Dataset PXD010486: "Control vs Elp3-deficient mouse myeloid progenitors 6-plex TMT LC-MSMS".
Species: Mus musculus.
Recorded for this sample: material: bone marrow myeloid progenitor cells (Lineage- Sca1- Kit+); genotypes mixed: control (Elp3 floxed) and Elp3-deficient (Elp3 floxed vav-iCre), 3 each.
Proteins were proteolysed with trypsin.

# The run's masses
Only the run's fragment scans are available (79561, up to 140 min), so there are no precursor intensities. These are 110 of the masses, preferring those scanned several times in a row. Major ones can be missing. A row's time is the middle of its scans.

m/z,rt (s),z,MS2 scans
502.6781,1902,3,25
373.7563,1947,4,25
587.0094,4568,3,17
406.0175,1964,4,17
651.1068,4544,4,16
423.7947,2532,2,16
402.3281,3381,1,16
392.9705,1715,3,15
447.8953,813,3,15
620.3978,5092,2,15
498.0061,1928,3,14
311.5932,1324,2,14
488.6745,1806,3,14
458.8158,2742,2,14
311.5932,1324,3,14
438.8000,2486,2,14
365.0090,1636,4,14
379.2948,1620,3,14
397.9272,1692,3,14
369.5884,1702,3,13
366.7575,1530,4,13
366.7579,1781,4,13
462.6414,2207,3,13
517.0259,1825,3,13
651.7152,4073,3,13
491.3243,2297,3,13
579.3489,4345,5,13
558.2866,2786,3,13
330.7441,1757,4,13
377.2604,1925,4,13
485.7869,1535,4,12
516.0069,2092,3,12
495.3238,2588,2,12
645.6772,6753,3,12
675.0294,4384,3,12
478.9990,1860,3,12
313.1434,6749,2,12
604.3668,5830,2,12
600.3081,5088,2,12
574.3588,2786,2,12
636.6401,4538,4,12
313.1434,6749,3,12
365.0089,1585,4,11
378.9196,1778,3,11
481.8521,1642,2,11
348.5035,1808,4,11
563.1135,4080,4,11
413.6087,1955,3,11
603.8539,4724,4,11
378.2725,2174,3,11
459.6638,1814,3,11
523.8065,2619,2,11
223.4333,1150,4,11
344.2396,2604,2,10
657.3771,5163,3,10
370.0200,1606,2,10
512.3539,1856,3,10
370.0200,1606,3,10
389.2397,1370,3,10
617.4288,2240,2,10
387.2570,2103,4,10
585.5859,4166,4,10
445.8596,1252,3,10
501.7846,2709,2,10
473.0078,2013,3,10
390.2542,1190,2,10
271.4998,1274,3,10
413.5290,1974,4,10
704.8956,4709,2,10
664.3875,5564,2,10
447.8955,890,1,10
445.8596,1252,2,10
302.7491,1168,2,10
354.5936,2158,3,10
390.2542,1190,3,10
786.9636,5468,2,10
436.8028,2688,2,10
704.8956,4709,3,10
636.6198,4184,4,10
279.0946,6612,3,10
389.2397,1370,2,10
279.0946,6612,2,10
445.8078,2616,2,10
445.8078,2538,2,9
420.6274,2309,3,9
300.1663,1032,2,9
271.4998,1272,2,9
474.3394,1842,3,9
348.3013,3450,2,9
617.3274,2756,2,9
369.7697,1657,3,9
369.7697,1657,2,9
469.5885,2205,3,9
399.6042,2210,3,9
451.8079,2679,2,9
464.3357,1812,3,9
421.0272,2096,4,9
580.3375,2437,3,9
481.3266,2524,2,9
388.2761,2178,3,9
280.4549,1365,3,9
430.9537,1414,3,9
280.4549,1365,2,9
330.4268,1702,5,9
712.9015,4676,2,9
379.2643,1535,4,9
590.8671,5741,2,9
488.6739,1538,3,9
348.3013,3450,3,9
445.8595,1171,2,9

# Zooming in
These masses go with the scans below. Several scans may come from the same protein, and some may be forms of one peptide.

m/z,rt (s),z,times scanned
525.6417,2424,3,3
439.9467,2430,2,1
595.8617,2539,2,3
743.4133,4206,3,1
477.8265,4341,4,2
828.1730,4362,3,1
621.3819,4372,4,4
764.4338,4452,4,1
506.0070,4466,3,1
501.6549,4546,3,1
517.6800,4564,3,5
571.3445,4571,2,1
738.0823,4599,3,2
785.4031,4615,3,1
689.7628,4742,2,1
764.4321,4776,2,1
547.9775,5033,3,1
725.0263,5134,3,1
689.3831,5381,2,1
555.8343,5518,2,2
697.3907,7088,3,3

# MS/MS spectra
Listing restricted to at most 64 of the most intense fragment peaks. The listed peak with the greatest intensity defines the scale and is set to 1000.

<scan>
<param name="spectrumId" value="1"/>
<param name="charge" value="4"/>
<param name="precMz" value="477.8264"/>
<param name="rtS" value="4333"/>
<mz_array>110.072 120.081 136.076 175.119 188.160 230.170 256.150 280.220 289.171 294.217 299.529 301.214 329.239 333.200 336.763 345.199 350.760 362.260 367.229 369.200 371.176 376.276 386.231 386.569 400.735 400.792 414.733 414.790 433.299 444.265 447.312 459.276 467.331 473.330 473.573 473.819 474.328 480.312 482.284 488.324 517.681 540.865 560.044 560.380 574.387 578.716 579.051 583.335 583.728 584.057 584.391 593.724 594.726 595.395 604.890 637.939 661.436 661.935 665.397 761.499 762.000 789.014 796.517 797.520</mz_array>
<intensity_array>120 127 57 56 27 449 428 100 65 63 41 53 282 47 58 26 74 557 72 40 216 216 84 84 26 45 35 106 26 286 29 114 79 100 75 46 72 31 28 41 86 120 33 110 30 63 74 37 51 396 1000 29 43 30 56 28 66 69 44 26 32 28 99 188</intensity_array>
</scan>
Matched peaks:
376.28 → y1
467.33 → y4++
540.87 → y5++
604.89 → y6++
661.44 → y7++
294.22 → b1++
350.76 → b2++
414.79 → b3++
488.32 → b4++
473.57 → precursor-NH3++++
120.08 → immonium F
230.17 → tag ion
473.82 → precursor-NH3++++ M+1
661.94 → y7++ M+1
Candidate: [+229.1629]-K[+229.1629]LQFSLK[+229.1629]K[+229.1629]
Reliability: 99%

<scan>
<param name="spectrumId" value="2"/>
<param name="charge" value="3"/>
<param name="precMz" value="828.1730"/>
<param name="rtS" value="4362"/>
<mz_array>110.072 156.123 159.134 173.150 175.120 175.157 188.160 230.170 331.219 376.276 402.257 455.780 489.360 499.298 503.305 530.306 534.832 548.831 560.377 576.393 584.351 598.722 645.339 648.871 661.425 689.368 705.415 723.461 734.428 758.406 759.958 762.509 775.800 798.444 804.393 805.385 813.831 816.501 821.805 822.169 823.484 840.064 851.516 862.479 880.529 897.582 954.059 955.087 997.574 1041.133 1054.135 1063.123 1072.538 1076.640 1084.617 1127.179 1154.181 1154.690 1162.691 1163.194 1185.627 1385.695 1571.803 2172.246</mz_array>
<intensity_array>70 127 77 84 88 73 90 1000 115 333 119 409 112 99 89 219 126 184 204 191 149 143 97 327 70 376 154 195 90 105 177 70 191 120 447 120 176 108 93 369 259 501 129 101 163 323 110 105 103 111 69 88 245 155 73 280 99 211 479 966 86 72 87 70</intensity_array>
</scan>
Matched peaks:
376.28 → y1
489.36 → y2
576.39 → y3
723.46 → y4
851.52 → y5
661.43 → y7++
840.06 → y8++
897.58 → y9++
955.09 → y10++
1041.13 → y12++
1076.64 → y13++
331.22 → b1
402.26 → b2
503.31 → b3
689.37 → b5
804.39 → b6
759.96 → b8++
816.50 → b9++
880.53 → b10++
954.06 → b11++
997.57 → b12++
1054.14 → b13++
822.17 → precursor-H2O+++
230.17 → tag ion
Candidate: [+229.1629]-TATADDK[+229.1629]K[+229.1629]LQFSLK[+229.1629]
Reliability: 99%

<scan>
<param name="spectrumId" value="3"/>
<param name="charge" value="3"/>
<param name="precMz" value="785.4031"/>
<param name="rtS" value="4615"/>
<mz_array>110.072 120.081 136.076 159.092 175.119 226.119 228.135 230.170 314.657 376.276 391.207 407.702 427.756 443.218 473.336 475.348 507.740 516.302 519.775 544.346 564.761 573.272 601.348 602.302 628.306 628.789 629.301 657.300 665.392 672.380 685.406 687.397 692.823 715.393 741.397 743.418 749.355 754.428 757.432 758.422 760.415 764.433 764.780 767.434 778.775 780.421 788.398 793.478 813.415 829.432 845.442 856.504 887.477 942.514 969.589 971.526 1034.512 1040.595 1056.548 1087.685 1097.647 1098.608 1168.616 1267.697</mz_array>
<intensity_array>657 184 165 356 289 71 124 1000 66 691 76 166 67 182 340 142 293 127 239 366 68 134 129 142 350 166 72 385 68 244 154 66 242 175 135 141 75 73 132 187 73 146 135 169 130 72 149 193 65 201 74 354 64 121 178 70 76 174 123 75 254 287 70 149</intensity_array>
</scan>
Matched peaks:
175.12 → y1
601.35 → y5
672.38 → y6
856.50 → y8
969.59 → y9
1097.65 → y11
628.31 → b3
314.66 → b3++
407.70 → b4++
443.22 → b5++
507.74 → b6++
564.76 → b8++
628.79 → b9++
657.30 → b10++
692.82 → b11++
749.36 → b12++
110.07 → immonium H
159.09 → immonium W
230.17 → tag ion
Candidate: [+229.1629]-C[+57.0215]THWAEGGQGALALAQAVQR with an M+1 precursor
Reliability: 90%

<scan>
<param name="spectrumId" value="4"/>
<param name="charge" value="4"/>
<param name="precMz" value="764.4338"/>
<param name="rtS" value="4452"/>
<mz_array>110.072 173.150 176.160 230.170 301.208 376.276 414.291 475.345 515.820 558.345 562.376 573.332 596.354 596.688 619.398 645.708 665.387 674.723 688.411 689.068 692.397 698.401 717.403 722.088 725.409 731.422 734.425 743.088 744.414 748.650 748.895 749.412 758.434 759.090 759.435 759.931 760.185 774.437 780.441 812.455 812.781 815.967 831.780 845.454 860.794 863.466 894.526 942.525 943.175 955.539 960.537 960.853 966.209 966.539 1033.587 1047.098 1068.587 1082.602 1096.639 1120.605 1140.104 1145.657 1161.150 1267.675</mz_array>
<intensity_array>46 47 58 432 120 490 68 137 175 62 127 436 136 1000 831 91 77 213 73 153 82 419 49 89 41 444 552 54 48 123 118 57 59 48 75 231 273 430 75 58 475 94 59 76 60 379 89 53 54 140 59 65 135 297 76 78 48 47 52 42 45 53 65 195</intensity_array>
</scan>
Matched peaks:
376.28 → y1
475.35 → y2
562.38 → y3
619.40 → y4
734.43 → y5
863.47 → y6
1120.61 → y9
1267.68 → y10
955.54 → y14++
301.21 → b1
414.29 → b2
558.35 → b4
515.82 → b6++
1145.66 → b7
573.33 → b7++
894.53 → b11++
596.69 → b11+++
645.71 → b12+++
674.72 → b13+++
1047.10 → b14++
698.40 → b14+++
1096.64 → b15++
731.42 → b15+++
1161.15 → b16++
774.44 → b16+++
812.78 → b17+++
831.78 → b18+++
860.79 → b19+++
717.40 → y5-NH3
845.45 → y6-H2O
759.93 → precursor-H2O++++
760.19 → precursor-NH3++++
230.17 → tag ion
Candidate: [+229.1629]-AIGSK[+229.1629]DDGK[+229.1629]LDFSAVEN[+0.9840]GSVK[+229.1629]
Reliability: 99%

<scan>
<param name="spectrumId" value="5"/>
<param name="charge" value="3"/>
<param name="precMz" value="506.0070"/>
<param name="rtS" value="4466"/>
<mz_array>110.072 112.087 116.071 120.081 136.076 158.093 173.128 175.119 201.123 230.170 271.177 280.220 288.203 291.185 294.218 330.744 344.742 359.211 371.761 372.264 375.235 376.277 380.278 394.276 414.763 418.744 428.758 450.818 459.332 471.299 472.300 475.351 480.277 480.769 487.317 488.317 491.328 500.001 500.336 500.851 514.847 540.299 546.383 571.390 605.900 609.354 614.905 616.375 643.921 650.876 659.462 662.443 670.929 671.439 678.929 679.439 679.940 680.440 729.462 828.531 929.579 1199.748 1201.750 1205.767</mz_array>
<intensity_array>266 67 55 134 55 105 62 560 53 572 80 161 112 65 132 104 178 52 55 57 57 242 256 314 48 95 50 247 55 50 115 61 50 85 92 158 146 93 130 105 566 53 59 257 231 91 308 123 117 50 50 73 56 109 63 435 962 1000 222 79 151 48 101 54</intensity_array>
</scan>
Matched peaks:
175.12 → y1
288.20 → y2
375.24 → y3
488.32 → y4
616.38 → y5
729.46 → y6
828.53 → y7
929.58 → y8
294.22 → b1++
344.74 → b2++
394.28 → b3++
450.82 → b4++
514.85 → b5++
571.39 → b6++
614.91 → b7++
158.09 → y1-NH3
271.18 → y2-NH3
605.90 → b7-H2O++
662.44 → b8-H2O++
500.00 → precursor-H2O+++
173.13 → int. TV-CO
201.12 → int. TV
112.09 → immonium R-NH3
230.17 → tag ion
500.34 → precursor-H2O+++ M+1
Candidate: [+229.1629]-K[+229.1629]TVLQLSLR
Reliability: 99%

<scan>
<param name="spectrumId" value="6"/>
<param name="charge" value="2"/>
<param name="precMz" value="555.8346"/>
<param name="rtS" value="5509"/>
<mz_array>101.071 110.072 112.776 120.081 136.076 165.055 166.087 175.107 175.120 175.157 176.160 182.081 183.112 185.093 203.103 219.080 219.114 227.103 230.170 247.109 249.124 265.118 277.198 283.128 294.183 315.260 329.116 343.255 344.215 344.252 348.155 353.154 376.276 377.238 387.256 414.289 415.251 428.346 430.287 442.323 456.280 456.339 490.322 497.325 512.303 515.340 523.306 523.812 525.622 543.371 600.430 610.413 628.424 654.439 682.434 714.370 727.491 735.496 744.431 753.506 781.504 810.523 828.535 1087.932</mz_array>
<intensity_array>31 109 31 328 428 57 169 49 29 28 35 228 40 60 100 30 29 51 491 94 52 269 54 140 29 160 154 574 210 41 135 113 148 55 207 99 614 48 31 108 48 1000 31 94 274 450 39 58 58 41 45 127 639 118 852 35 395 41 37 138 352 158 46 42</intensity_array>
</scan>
Matched peaks:
182.08 → y1
283.13 → y2
343.26 → b1
414.29 → b2
515.34 → b3
628.42 → b4
727.49 → b5
828.54 → b6
265.12 → y2-H2O
497.33 → b3-H2O
610.41 → b4-H2O
810.52 → b6-H2O
315.26 → a1
600.43 → a4
136.08 → immonium Y
230.17 → tag ion
Candidate: [+229.1629]-LATLVTTY
Reliability: 99%

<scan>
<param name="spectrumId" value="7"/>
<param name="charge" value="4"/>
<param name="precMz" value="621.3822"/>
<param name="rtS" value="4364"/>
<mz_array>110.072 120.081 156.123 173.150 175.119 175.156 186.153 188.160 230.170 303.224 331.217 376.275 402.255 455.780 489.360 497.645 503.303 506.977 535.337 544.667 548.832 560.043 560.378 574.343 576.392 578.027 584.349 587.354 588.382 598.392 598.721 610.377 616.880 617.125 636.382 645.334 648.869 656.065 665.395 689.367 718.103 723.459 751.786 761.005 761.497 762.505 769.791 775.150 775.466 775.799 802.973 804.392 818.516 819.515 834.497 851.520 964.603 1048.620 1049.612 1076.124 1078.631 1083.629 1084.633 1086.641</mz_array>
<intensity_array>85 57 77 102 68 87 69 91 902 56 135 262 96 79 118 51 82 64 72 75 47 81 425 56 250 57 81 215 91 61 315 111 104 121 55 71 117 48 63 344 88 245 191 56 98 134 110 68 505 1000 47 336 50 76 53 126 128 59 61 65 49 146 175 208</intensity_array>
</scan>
Same neutral mass as scan 2, at another charge and at about the same time. Shared peaks include that scan's b3, b5, b6, y1, y2, y3, y4 and y5.
Matched peaks:
376.28 → y1
489.36 → y2
576.39 → y3
723.46 → y4
851.52 → y5
964.60 → y6
560.38 → y8+++
598.72 → y9+++
718.10 → y13+++
331.22 → b1
402.26 → b2
503.30 → b3
574.34 → b4
689.37 → b5
804.39 → b6
506.98 → b8+++
544.67 → b9+++
587.35 → b10+++
636.38 → b11+++
665.40 → b12+++
834.50 → y5-NH3
303.22 → a1
616.88 → precursor-H2O++++
617.13 → precursor-NH3++++
120.08 → immonium F
230.17 → tag ion
Candidate: [+229.1629]-TATADDK[+229.1629]K[+229.1629]LQFSLK[+229.1629]
Reliability: 99%

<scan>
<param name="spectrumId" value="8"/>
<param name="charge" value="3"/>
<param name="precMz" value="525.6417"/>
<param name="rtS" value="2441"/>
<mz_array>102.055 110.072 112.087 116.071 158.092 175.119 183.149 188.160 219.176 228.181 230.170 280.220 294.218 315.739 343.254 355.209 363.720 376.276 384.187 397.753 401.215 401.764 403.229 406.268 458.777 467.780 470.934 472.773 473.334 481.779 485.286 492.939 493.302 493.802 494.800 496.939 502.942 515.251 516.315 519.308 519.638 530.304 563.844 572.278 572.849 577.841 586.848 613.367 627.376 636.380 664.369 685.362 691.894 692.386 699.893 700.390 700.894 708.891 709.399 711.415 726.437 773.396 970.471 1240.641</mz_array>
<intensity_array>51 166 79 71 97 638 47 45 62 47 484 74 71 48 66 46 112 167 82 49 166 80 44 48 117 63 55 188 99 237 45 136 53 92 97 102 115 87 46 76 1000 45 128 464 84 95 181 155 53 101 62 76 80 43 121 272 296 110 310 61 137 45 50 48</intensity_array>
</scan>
Matched peaks: nothing assigned
Candidate: unidentified

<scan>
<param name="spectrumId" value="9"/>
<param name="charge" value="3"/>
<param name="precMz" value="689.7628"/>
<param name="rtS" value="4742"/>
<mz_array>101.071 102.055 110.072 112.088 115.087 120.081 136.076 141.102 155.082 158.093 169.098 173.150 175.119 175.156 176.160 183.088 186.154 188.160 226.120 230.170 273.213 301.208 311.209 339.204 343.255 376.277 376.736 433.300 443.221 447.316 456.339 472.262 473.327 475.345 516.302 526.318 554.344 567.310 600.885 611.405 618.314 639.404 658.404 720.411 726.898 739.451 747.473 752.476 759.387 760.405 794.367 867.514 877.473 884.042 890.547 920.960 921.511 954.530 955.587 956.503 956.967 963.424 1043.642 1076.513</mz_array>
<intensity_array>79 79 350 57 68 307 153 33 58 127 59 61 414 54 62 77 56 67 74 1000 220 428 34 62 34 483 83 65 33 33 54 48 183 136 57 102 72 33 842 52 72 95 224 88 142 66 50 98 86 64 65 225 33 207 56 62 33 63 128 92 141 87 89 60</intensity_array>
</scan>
Matched peaks:
175.12 → y1
600.89 → y9++
658.40 → y10++
884.04 → y15++
301.21 → b1
526.32 → b4
639.40 → b5
752.48 → b6
867.51 → b7
747.47 → b11++
890.55 → b14++
158.09 → y1-NH3
273.21 → a1
611.41 → a5
226.12 → int. PAG
339.20 → int. PAGI
101.07 → immonium Q
112.09 → immonium R-NH3
230.17 → tag ion
Candidate: [+229.1629]-APAGILN[+0.9840]GK[+229.1629]LVSAQIR
Reliability: 99%

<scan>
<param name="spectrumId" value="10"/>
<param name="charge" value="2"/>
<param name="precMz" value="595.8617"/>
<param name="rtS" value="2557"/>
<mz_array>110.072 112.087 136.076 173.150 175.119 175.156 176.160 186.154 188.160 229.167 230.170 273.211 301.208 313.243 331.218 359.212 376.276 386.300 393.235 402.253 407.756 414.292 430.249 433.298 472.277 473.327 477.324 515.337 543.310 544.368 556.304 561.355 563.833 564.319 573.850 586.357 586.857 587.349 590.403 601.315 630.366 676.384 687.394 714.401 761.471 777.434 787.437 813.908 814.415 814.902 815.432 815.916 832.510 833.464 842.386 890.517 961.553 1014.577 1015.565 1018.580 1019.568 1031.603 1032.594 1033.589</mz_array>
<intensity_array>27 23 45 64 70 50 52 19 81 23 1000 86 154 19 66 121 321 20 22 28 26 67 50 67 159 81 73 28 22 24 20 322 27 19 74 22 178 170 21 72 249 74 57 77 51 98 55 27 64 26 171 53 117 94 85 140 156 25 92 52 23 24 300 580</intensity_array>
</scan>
Matched peaks:
376.28 → y1
561.36 → y3
676.38 → y4
777.43 → y5
890.52 → y6
301.21 → b1
414.29 → b2
515.34 → b3
630.37 → b4
687.39 → b5
273.21 → a1
386.30 → a2
586.86 → precursor-H2O++
587.35 → precursor-NH3++
230.17 → tag ion
Candidate: [+229.1629]-ALTDGQK[+229.1629]
Reliability: 98%

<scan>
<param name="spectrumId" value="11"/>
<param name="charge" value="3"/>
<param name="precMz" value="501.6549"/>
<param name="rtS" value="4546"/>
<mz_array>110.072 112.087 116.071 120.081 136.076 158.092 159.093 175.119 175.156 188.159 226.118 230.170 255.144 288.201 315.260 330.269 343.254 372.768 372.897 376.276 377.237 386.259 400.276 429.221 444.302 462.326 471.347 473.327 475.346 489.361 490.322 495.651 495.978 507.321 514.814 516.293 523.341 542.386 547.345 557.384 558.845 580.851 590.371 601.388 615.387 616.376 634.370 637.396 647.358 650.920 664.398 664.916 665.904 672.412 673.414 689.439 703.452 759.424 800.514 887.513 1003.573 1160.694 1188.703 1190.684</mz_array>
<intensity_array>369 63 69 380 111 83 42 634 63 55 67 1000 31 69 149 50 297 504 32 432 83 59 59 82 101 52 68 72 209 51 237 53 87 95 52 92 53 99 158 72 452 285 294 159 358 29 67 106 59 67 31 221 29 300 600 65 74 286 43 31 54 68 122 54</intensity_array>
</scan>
Matched peaks:
175.12 → y1
372.77 → y4++
507.32 → y7++
1160.69 → y8
580.85 → y8++
343.25 → b1
490.32 → b2
547.35 → b3
759.42 → b5
558.85 → b6++
615.39 → b7++
664.92 → b8++
158.09 → y1-NH3
315.26 → a1
462.33 → a2
495.65 → precursor-H2O+++
495.98 → precursor-NH3+++
471.35 → int. K[+229.1629]L
112.09 → immonium R-NH3
120.08 → immonium F
230.17 → tag ion
Candidate: [+229.1629]-IFGPDK[+229.1629]LVR
Reliability: 99%

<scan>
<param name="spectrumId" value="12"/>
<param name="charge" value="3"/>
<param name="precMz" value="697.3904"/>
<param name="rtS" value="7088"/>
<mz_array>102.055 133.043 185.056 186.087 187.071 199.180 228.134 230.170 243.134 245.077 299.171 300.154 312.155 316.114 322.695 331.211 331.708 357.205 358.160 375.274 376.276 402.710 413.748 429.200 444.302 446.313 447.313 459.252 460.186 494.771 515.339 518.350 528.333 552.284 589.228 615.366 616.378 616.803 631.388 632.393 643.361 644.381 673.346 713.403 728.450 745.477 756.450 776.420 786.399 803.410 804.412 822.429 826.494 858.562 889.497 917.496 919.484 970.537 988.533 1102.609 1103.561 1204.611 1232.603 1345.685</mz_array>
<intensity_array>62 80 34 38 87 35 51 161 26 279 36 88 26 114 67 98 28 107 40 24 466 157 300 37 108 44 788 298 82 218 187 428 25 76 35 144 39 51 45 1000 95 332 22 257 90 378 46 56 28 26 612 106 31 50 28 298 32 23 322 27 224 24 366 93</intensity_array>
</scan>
Matched peaks:
376.28 → y1
447.31 → y2
518.35 → y3
632.39 → y4
745.48 → y5
858.56 → y6
444.30 → b2
515.34 → b3
644.38 → b4
804.41 → b5
917.50 → b6
988.53 → b7
1103.56 → b8
1232.60 → b9
1345.69 → b10
615.37 → y4-NH3
728.45 → y5-NH3
786.40 → b5-H2O
776.42 → a5
889.50 → a6
1204.61 → a9
186.09 → int. NA
187.07 → int. AD
228.13 → int. IN
243.13 → int. EL
245.08 → int. DE
299.17 → int. INA
300.15 → int. LAD
316.11 → int. ADE
358.16 → int. DEL
429.20 → int. LADE
460.19 → int. C[+57.0215]LAD
102.06 → immonium E
133.04 → immonium C(cam)
230.17 → tag ion
Candidate: [+229.1629]-TIAEC[+57.0215]LADELINAAK[+229.1629]
Reliability: 99%

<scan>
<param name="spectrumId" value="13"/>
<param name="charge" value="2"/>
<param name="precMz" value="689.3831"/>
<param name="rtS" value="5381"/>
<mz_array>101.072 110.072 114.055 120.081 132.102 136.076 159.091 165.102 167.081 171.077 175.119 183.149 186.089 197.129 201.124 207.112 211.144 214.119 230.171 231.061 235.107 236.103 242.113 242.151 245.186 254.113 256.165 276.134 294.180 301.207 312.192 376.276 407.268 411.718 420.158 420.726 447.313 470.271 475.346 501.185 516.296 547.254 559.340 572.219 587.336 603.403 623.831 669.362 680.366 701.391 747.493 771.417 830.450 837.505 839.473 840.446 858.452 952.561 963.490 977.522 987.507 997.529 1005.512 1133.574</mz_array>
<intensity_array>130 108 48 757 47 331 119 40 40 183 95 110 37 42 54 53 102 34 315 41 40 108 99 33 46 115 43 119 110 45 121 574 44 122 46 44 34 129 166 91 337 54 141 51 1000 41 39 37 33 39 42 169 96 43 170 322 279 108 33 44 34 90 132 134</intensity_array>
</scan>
Matched peaks:
132.10 → y1
245.19 → y2
301.21 → b1
516.30 → b3
587.34 → b4
771.42 → b6
858.45 → b7
1005.51 → b8
1133.57 → b9
840.45 → b7-H2O
987.51 → b8-H2O
559.34 → a4
830.45 → a7
977.52 → a8
680.37 → precursor-H2O++
207.11 → int. SF-CO
235.11 → int. SF
242.15 → int. QL
276.13 → int. FQ
547.25 → int. PSSFQ
101.07 → immonium Q
120.08 → immonium F
230.17 → tag ion
Candidate: [+229.1629]-ASQAPSSFQLL
Reliability: 99%

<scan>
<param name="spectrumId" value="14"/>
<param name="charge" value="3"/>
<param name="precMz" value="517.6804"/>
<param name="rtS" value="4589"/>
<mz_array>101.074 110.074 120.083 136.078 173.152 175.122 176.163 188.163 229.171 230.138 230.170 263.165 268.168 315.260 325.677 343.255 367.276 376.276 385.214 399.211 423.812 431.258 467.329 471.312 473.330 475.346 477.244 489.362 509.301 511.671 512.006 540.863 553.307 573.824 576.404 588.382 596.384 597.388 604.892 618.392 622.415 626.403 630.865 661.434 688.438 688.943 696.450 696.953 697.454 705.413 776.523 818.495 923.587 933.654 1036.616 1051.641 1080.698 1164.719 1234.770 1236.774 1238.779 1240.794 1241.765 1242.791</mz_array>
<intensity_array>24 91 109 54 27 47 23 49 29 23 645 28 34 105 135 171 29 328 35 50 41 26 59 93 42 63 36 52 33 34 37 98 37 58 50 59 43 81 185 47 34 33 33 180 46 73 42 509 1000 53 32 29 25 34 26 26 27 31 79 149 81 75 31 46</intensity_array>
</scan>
Compared with scan 1, this peptide measures about 357.26 Da lighter. Recurring here: that scan's y1, y4++, y5++ and y6++.
Matched peaks:
376.28 → y1
423.81 → y3++
933.65 → y4
467.33 → y4++
540.86 → y5++
604.89 → y6++
343.26 → b1
471.31 → b2
705.41 → b4
818.50 → b5
588.38 → b6++
596.38 → y6-NH3++
315.26 → a1
511.67 → precursor-H2O+++
512.01 → precursor-NH3+++
120.08 → immonium F
230.17 → tag ion
Candidate: [+229.1629]-LQFSLK[+229.1629]K[+229.1629]
Reliability: 99%

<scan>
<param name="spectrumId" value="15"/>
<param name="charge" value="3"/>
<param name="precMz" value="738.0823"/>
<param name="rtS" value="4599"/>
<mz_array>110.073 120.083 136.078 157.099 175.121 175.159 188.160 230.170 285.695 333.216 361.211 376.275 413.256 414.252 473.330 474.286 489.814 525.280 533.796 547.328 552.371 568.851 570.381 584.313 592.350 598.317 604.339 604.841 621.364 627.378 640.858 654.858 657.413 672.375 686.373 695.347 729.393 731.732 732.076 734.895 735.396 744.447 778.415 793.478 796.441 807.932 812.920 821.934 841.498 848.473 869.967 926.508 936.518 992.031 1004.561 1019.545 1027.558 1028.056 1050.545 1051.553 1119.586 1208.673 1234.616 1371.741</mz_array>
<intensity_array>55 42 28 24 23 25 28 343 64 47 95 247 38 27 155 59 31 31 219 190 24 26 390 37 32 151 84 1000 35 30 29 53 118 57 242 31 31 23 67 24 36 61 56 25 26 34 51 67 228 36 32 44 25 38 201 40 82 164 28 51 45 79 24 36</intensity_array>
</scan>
Matched peaks:
376.28 → y1
473.33 → y2
570.38 → y3
285.70 → y3++
657.41 → y4
744.45 → y5
841.50 → y6
1004.56 → y7
1119.59 → y8
1234.62 → y9
796.44 → y10++
869.97 → y11++
926.51 → y12++
361.21 → b1
621.36 → b3
489.81 → b4++
547.33 → b5++
1208.67 → b6
604.84 → b6++
1371.74 → b7
686.37 → b7++
734.90 → b8++
778.42 → b9++
821.93 → b10++
552.37 → y3-H2O
812.92 → b10-H2O++
333.22 → a1
732.08 → precursor-H2O+++
120.08 → immonium F
136.08 → immonium Y
230.17 → tag ion
735.40 → b8++ M+1
Candidate: [+229.1629]-MLFK[+229.1629]DDYPSSPPK[+229.1629]
Reliability: 99%

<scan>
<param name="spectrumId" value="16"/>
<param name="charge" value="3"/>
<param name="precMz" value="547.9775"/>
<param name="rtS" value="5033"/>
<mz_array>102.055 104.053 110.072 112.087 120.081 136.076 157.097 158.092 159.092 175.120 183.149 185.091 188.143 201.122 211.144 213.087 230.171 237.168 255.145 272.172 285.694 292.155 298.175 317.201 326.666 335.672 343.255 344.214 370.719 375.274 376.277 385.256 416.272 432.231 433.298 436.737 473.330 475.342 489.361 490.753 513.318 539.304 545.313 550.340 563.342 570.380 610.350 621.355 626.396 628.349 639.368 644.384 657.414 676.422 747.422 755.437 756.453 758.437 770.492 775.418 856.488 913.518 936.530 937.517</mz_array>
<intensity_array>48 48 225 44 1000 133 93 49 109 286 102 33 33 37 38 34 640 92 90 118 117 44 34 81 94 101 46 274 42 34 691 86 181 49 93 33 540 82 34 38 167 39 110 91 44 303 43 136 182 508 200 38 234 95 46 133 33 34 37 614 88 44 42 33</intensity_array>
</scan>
Matched peaks:
175.12 → y1
272.17 → y2
385.26 → y3
513.32 → y4
626.40 → y5
755.44 → y6
856.49 → y7
344.21 → b1
639.37 → b4
158.09 → y1-NH3
255.15 → y2-NH3
621.36 → b4-H2O
102.06 → immonium E
112.09 → immonium R-NH3
120.08 → immonium F
230.17 → tag ion
Candidate: [+229.1629]-NPPTFTELQLPR
Reliability: 99%

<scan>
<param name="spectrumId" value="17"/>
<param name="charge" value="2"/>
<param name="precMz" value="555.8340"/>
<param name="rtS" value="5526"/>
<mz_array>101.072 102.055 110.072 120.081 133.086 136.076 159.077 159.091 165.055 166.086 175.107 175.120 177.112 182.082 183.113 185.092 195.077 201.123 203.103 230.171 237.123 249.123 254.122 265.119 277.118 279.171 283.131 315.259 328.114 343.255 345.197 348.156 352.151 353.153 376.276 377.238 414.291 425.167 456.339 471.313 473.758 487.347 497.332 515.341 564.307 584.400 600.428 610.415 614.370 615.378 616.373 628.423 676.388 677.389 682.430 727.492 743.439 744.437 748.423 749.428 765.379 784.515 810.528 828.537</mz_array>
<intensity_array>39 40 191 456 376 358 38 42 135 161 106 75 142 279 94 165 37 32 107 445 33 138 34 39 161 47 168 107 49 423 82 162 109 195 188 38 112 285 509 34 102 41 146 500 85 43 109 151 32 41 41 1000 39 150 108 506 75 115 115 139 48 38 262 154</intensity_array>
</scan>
The same precursor as scan 6 and at about the same time. The peaks in common include that scan's b1, b2, b3, b4, b5, b6, y1 and y2.
Matched peaks:
182.08 → y1
283.13 → y2
343.26 → b1
414.29 → b2
515.34 → b3
628.42 → b4
727.49 → b5
828.54 → b6
265.12 → y2-H2O
497.33 → b3-H2O
610.42 → b4-H2O
810.53 → b6-H2O
315.26 → a1
487.35 → a3
600.43 → a4
175.11 → int. TT-CO
183.11 → int. VT-H2O
185.09 → int. TT-H2O
201.12 → int. VT
203.10 → int. TT
136.08 → immonium Y
230.17 → tag ion
Candidate: [+229.1629]-LATLVTTY
Reliability: 99%

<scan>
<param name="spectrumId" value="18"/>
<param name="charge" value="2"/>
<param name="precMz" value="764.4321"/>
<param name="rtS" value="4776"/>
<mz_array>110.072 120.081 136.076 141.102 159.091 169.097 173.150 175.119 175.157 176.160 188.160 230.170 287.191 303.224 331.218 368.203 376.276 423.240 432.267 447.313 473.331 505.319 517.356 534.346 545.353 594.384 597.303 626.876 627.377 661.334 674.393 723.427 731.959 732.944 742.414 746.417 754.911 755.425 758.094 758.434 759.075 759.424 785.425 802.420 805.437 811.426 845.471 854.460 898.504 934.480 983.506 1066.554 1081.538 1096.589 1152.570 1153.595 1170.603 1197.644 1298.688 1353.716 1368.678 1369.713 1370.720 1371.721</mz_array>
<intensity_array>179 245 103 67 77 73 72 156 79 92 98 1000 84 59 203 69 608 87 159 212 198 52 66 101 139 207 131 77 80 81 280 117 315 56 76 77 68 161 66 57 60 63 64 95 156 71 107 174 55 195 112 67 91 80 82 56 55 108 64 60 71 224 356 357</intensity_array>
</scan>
Matched peaks:
376.28 → y1
447.31 → y2
594.38 → y3
723.43 → y4
854.46 → y5
983.51 → y6
1096.59 → y7
1197.64 → y8
331.22 → b1
432.27 → b2
545.35 → b3
674.39 → b4
805.44 → b5
934.48 → b6
1081.54 → b7
1152.57 → b8
303.22 → a1
517.36 → a3
755.43 → precursor-H2O++
120.08 → immonium F
230.17 → tag ion
Candidate: [+229.1629]-TTLEMEFAK[+229.1629]
Reliability: 99%

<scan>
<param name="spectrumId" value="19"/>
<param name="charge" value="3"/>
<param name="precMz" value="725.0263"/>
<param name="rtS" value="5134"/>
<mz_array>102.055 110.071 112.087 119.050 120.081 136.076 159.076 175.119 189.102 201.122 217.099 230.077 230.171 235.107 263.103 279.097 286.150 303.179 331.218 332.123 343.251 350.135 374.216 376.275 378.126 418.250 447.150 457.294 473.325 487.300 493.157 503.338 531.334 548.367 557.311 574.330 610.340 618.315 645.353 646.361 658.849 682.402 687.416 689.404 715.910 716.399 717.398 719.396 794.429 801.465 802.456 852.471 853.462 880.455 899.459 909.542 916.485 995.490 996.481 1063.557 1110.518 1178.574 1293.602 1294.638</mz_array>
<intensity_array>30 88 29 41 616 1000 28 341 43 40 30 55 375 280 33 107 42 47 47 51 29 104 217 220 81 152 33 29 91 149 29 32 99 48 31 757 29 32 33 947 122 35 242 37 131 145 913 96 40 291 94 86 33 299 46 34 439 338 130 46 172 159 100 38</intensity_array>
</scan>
Matched peaks:
175.12 → y1
303.18 → y2
374.22 → y3
487.30 → y4
574.33 → y5
687.42 → y6
801.47 → y7
916.49 → y8
1063.56 → y9
1178.57 → y10
1293.60 → y11
331.22 → b1
418.25 → b2
531.33 → b3
646.36 → b4
717.40 → b5
880.46 → b6
995.49 → b7
1110.52 → b8
286.15 → y2-NH3
899.46 → y8-NH3
503.34 → a3
689.40 → a5
852.47 → a6
201.12 → int. SI
230.08 → int. DN
235.11 → int. AY
263.10 → int. N[+0.9840]F
279.10 → int. YD
350.14 → int. DAY
493.16 → int. DN[+0.9840]FD
112.09 → immonium R-NH3
120.08 → immonium F
136.08 → immonium Y
230.17 → tag ion
Candidate: [+229.1629]-TSIDAYDN[+0.9840]FDNISLAQR
Reliability: 99%

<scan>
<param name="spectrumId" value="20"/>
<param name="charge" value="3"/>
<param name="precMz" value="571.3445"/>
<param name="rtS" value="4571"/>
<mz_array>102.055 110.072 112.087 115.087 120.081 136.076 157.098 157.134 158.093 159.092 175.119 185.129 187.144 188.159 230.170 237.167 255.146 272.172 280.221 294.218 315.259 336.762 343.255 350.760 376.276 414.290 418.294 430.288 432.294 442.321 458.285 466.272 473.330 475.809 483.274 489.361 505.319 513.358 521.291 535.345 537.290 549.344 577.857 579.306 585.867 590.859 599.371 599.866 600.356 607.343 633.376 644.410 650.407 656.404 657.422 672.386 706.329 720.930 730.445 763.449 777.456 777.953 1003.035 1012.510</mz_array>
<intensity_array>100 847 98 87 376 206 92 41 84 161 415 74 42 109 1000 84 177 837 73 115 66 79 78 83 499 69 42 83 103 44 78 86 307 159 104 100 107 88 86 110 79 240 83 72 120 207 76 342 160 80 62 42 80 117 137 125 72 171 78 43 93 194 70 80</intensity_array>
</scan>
Matched peaks:
175.12 → y1
272.17 → y2
1012.51 → y8
294.22 → b1++
350.76 → b2++
432.29 → b3++
475.81 → b4++
549.34 → b5++
599.87 → b6++
656.40 → b7++
720.93 → b8++
158.09 → y1-NH3
255.15 → y2-NH3
590.86 → b6-H2O++
102.06 → immonium E
112.09 → immonium R-NH3
120.08 → immonium F
136.08 → immonium Y
230.17 → tag ion
Candidate: [+229.1629]-K[+229.1629]IYSFTLEPR
Reliability: 99%

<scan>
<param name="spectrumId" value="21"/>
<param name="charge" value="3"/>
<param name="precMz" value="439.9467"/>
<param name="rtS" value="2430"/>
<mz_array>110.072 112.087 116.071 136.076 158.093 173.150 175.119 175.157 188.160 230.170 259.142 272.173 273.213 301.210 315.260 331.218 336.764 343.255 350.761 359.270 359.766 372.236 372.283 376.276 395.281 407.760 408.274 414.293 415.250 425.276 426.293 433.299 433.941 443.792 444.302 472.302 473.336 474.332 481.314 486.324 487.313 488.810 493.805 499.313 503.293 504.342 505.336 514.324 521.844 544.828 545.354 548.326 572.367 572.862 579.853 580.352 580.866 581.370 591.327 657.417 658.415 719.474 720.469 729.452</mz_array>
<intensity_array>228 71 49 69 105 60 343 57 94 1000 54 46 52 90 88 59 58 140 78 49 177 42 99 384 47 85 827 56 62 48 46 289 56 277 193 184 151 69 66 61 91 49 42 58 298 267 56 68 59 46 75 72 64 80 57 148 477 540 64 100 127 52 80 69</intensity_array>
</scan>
Matched peaks:
175.12 → y1
503.29 → y4
343.26 → b1
350.76 → b2++
408.27 → b3++
472.30 → b4++
521.84 → b5++
572.37 → b6++
158.09 → y1-NH3
259.14 → y2-NH3
315.26 → a1
433.94 → precursor-H2O+++
112.09 → immonium R-NH3
230.17 → tag ion
Candidate: [+229.1629]-LK[+229.1629]N[+0.9840]QVTR
Reliability: 98%

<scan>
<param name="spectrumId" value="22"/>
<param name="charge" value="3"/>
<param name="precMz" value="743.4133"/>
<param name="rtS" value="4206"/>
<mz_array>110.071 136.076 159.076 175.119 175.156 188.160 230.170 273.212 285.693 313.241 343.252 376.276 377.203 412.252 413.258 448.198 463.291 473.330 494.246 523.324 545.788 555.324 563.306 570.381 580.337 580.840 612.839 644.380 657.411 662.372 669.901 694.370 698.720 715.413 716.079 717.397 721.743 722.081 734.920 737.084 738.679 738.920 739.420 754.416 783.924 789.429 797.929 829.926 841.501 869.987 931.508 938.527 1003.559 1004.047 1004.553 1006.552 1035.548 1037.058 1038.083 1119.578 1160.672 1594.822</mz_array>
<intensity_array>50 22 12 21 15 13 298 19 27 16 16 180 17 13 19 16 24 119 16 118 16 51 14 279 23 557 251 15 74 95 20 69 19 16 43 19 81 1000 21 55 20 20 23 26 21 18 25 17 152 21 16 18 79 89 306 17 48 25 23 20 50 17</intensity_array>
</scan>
Relative to scan 15, the neutral mass is about 15.99 Da heavier. Recurring here: that scan's y2, y3, y3++, y4, y6, y7, y8 and y11++. Shifted by that mass, divided by the ion's charge: that scan's b1 to 377.20, b5++ to 555.32, b6++ to 612.84, b7++ to 694.37, b10++ to 829.93.
Matched peaks:
376.28 → y1
473.33 → y2
570.38 → y3
285.69 → y3++
657.41 → y4
841.50 → y6
1004.55 → y7
1119.58 → y8
869.99 → y11++
377.20 → b1
555.32 → b5++
612.84 → b6++
694.37 → b7++
829.93 → b10++
412.25 → y6-H2O++
1160.67 → b6-CH4SO
722.08 → precursor-CH4SO+++
136.08 → immonium Y
230.17 → tag ion
Candidate: [+229.1629]-M[+15.9949]LFK[+229.1629]DDYPSSPPK[+229.1629]
Reliability: 99%

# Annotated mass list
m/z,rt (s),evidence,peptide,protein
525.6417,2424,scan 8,unknown,-
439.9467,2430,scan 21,[+229.1629]-LK[+229.1629]N[+0.9840]QVTR,Mthfd1
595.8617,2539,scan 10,[+229.1629]-ALTDGQK[+229.1629],Gbp7
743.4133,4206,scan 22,[+229.1629]-M[+15.9949]LFK[+229.1629]DDYPSSPPK[+229.1629],Ube2i
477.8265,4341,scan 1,[+229.1629]-K[+229.1629]LQFSLK[+229.1629]K[+229.1629],Btf3
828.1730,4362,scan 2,[+229.1629]-TATADDK[+229.1629]K[+229.1629]LQFSLK[+229.1629],Btf3
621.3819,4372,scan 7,[+229.1629]-TATADDK[+229.1629]K[+229.1629]LQFSLK[+229.1629],Btf3
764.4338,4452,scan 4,[+229.1629]-AIGSK[+229.1629]DDGK[+229.1629]LDFSAVEN[+0.9840]GSVK[+229.1629],Vrk1
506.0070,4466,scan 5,[+229.1629]-K[+229.1629]TVLQLSLR,Vrk1
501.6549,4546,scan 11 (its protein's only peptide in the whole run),[+229.1629]-IFGPDK[+229.1629]LVR,Xrcc1 (rests on one peptide)
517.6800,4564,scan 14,[+229.1629]-LQFSLK[+229.1629]K[+229.1629],Btf3
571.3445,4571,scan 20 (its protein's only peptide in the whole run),[+229.1629]-K[+229.1629]IYSFTLEPR,Nat2 (or a close relative) (rests on one peptide)
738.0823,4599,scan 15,[+229.1629]-MLFK[+229.1629]DDYPSSPPK[+229.1629],Ube2i
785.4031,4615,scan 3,[+229.1629]-C[+57.0215]THWAEGGQGALALAQAVQR with an M+1 precursor,Mthfd1
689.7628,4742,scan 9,[+229.1629]-APAGILN[+0.9840]GK[+229.1629]LVSAQIR,Mthfd1
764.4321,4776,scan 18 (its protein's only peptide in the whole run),[+229.1629]-TTLEMEFAK[+229.1629],Arhgap45 (rests on one peptide)
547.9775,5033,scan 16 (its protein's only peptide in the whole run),[+229.1629]-NPPTFTELQLPR,Pde12 (rests on one peptide)
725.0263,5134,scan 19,[+229.1629]-TSIDAYDN[+0.9840]FDNISLAQR,Cltc
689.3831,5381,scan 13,[+229.1629]-ASQAPSSFQLL,Mthfd1
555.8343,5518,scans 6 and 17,[+229.1629]-LATLVTTY,Gbp7
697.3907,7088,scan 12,[+229.1629]-TIAEC[+57.0215]LADELINAAK[+229.1629],Rps5

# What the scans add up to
- Scans 1, 2, 7 and 14: 3 peptides of Transcription factor BTF3 (Btf3, Q64152). These scans cover residues 78-92 of its 204 residues.
- Scans 3, 9, 13 and 21: 4 peptides of C-1-tetrahydrofolate synthase, cytoplasmic (Mthfd1, Q922D8). These scans cover residues 2-17, 20-26 and 785-815 of its 935 residues.
- Scans 4 and 5: 2 peptides of Serine/threonine-protein kinase VRK1 (Vrk1, Q80X41). These scans cover residues 152-160 and 330-350 of its 440 residues.
- Scans 6, 10 and 17: 2 peptides of Guanylate-binding protein 7 (Gbp7, Q91Z40). These scans cover residues 292-299 and 480-486 of its 638 residues.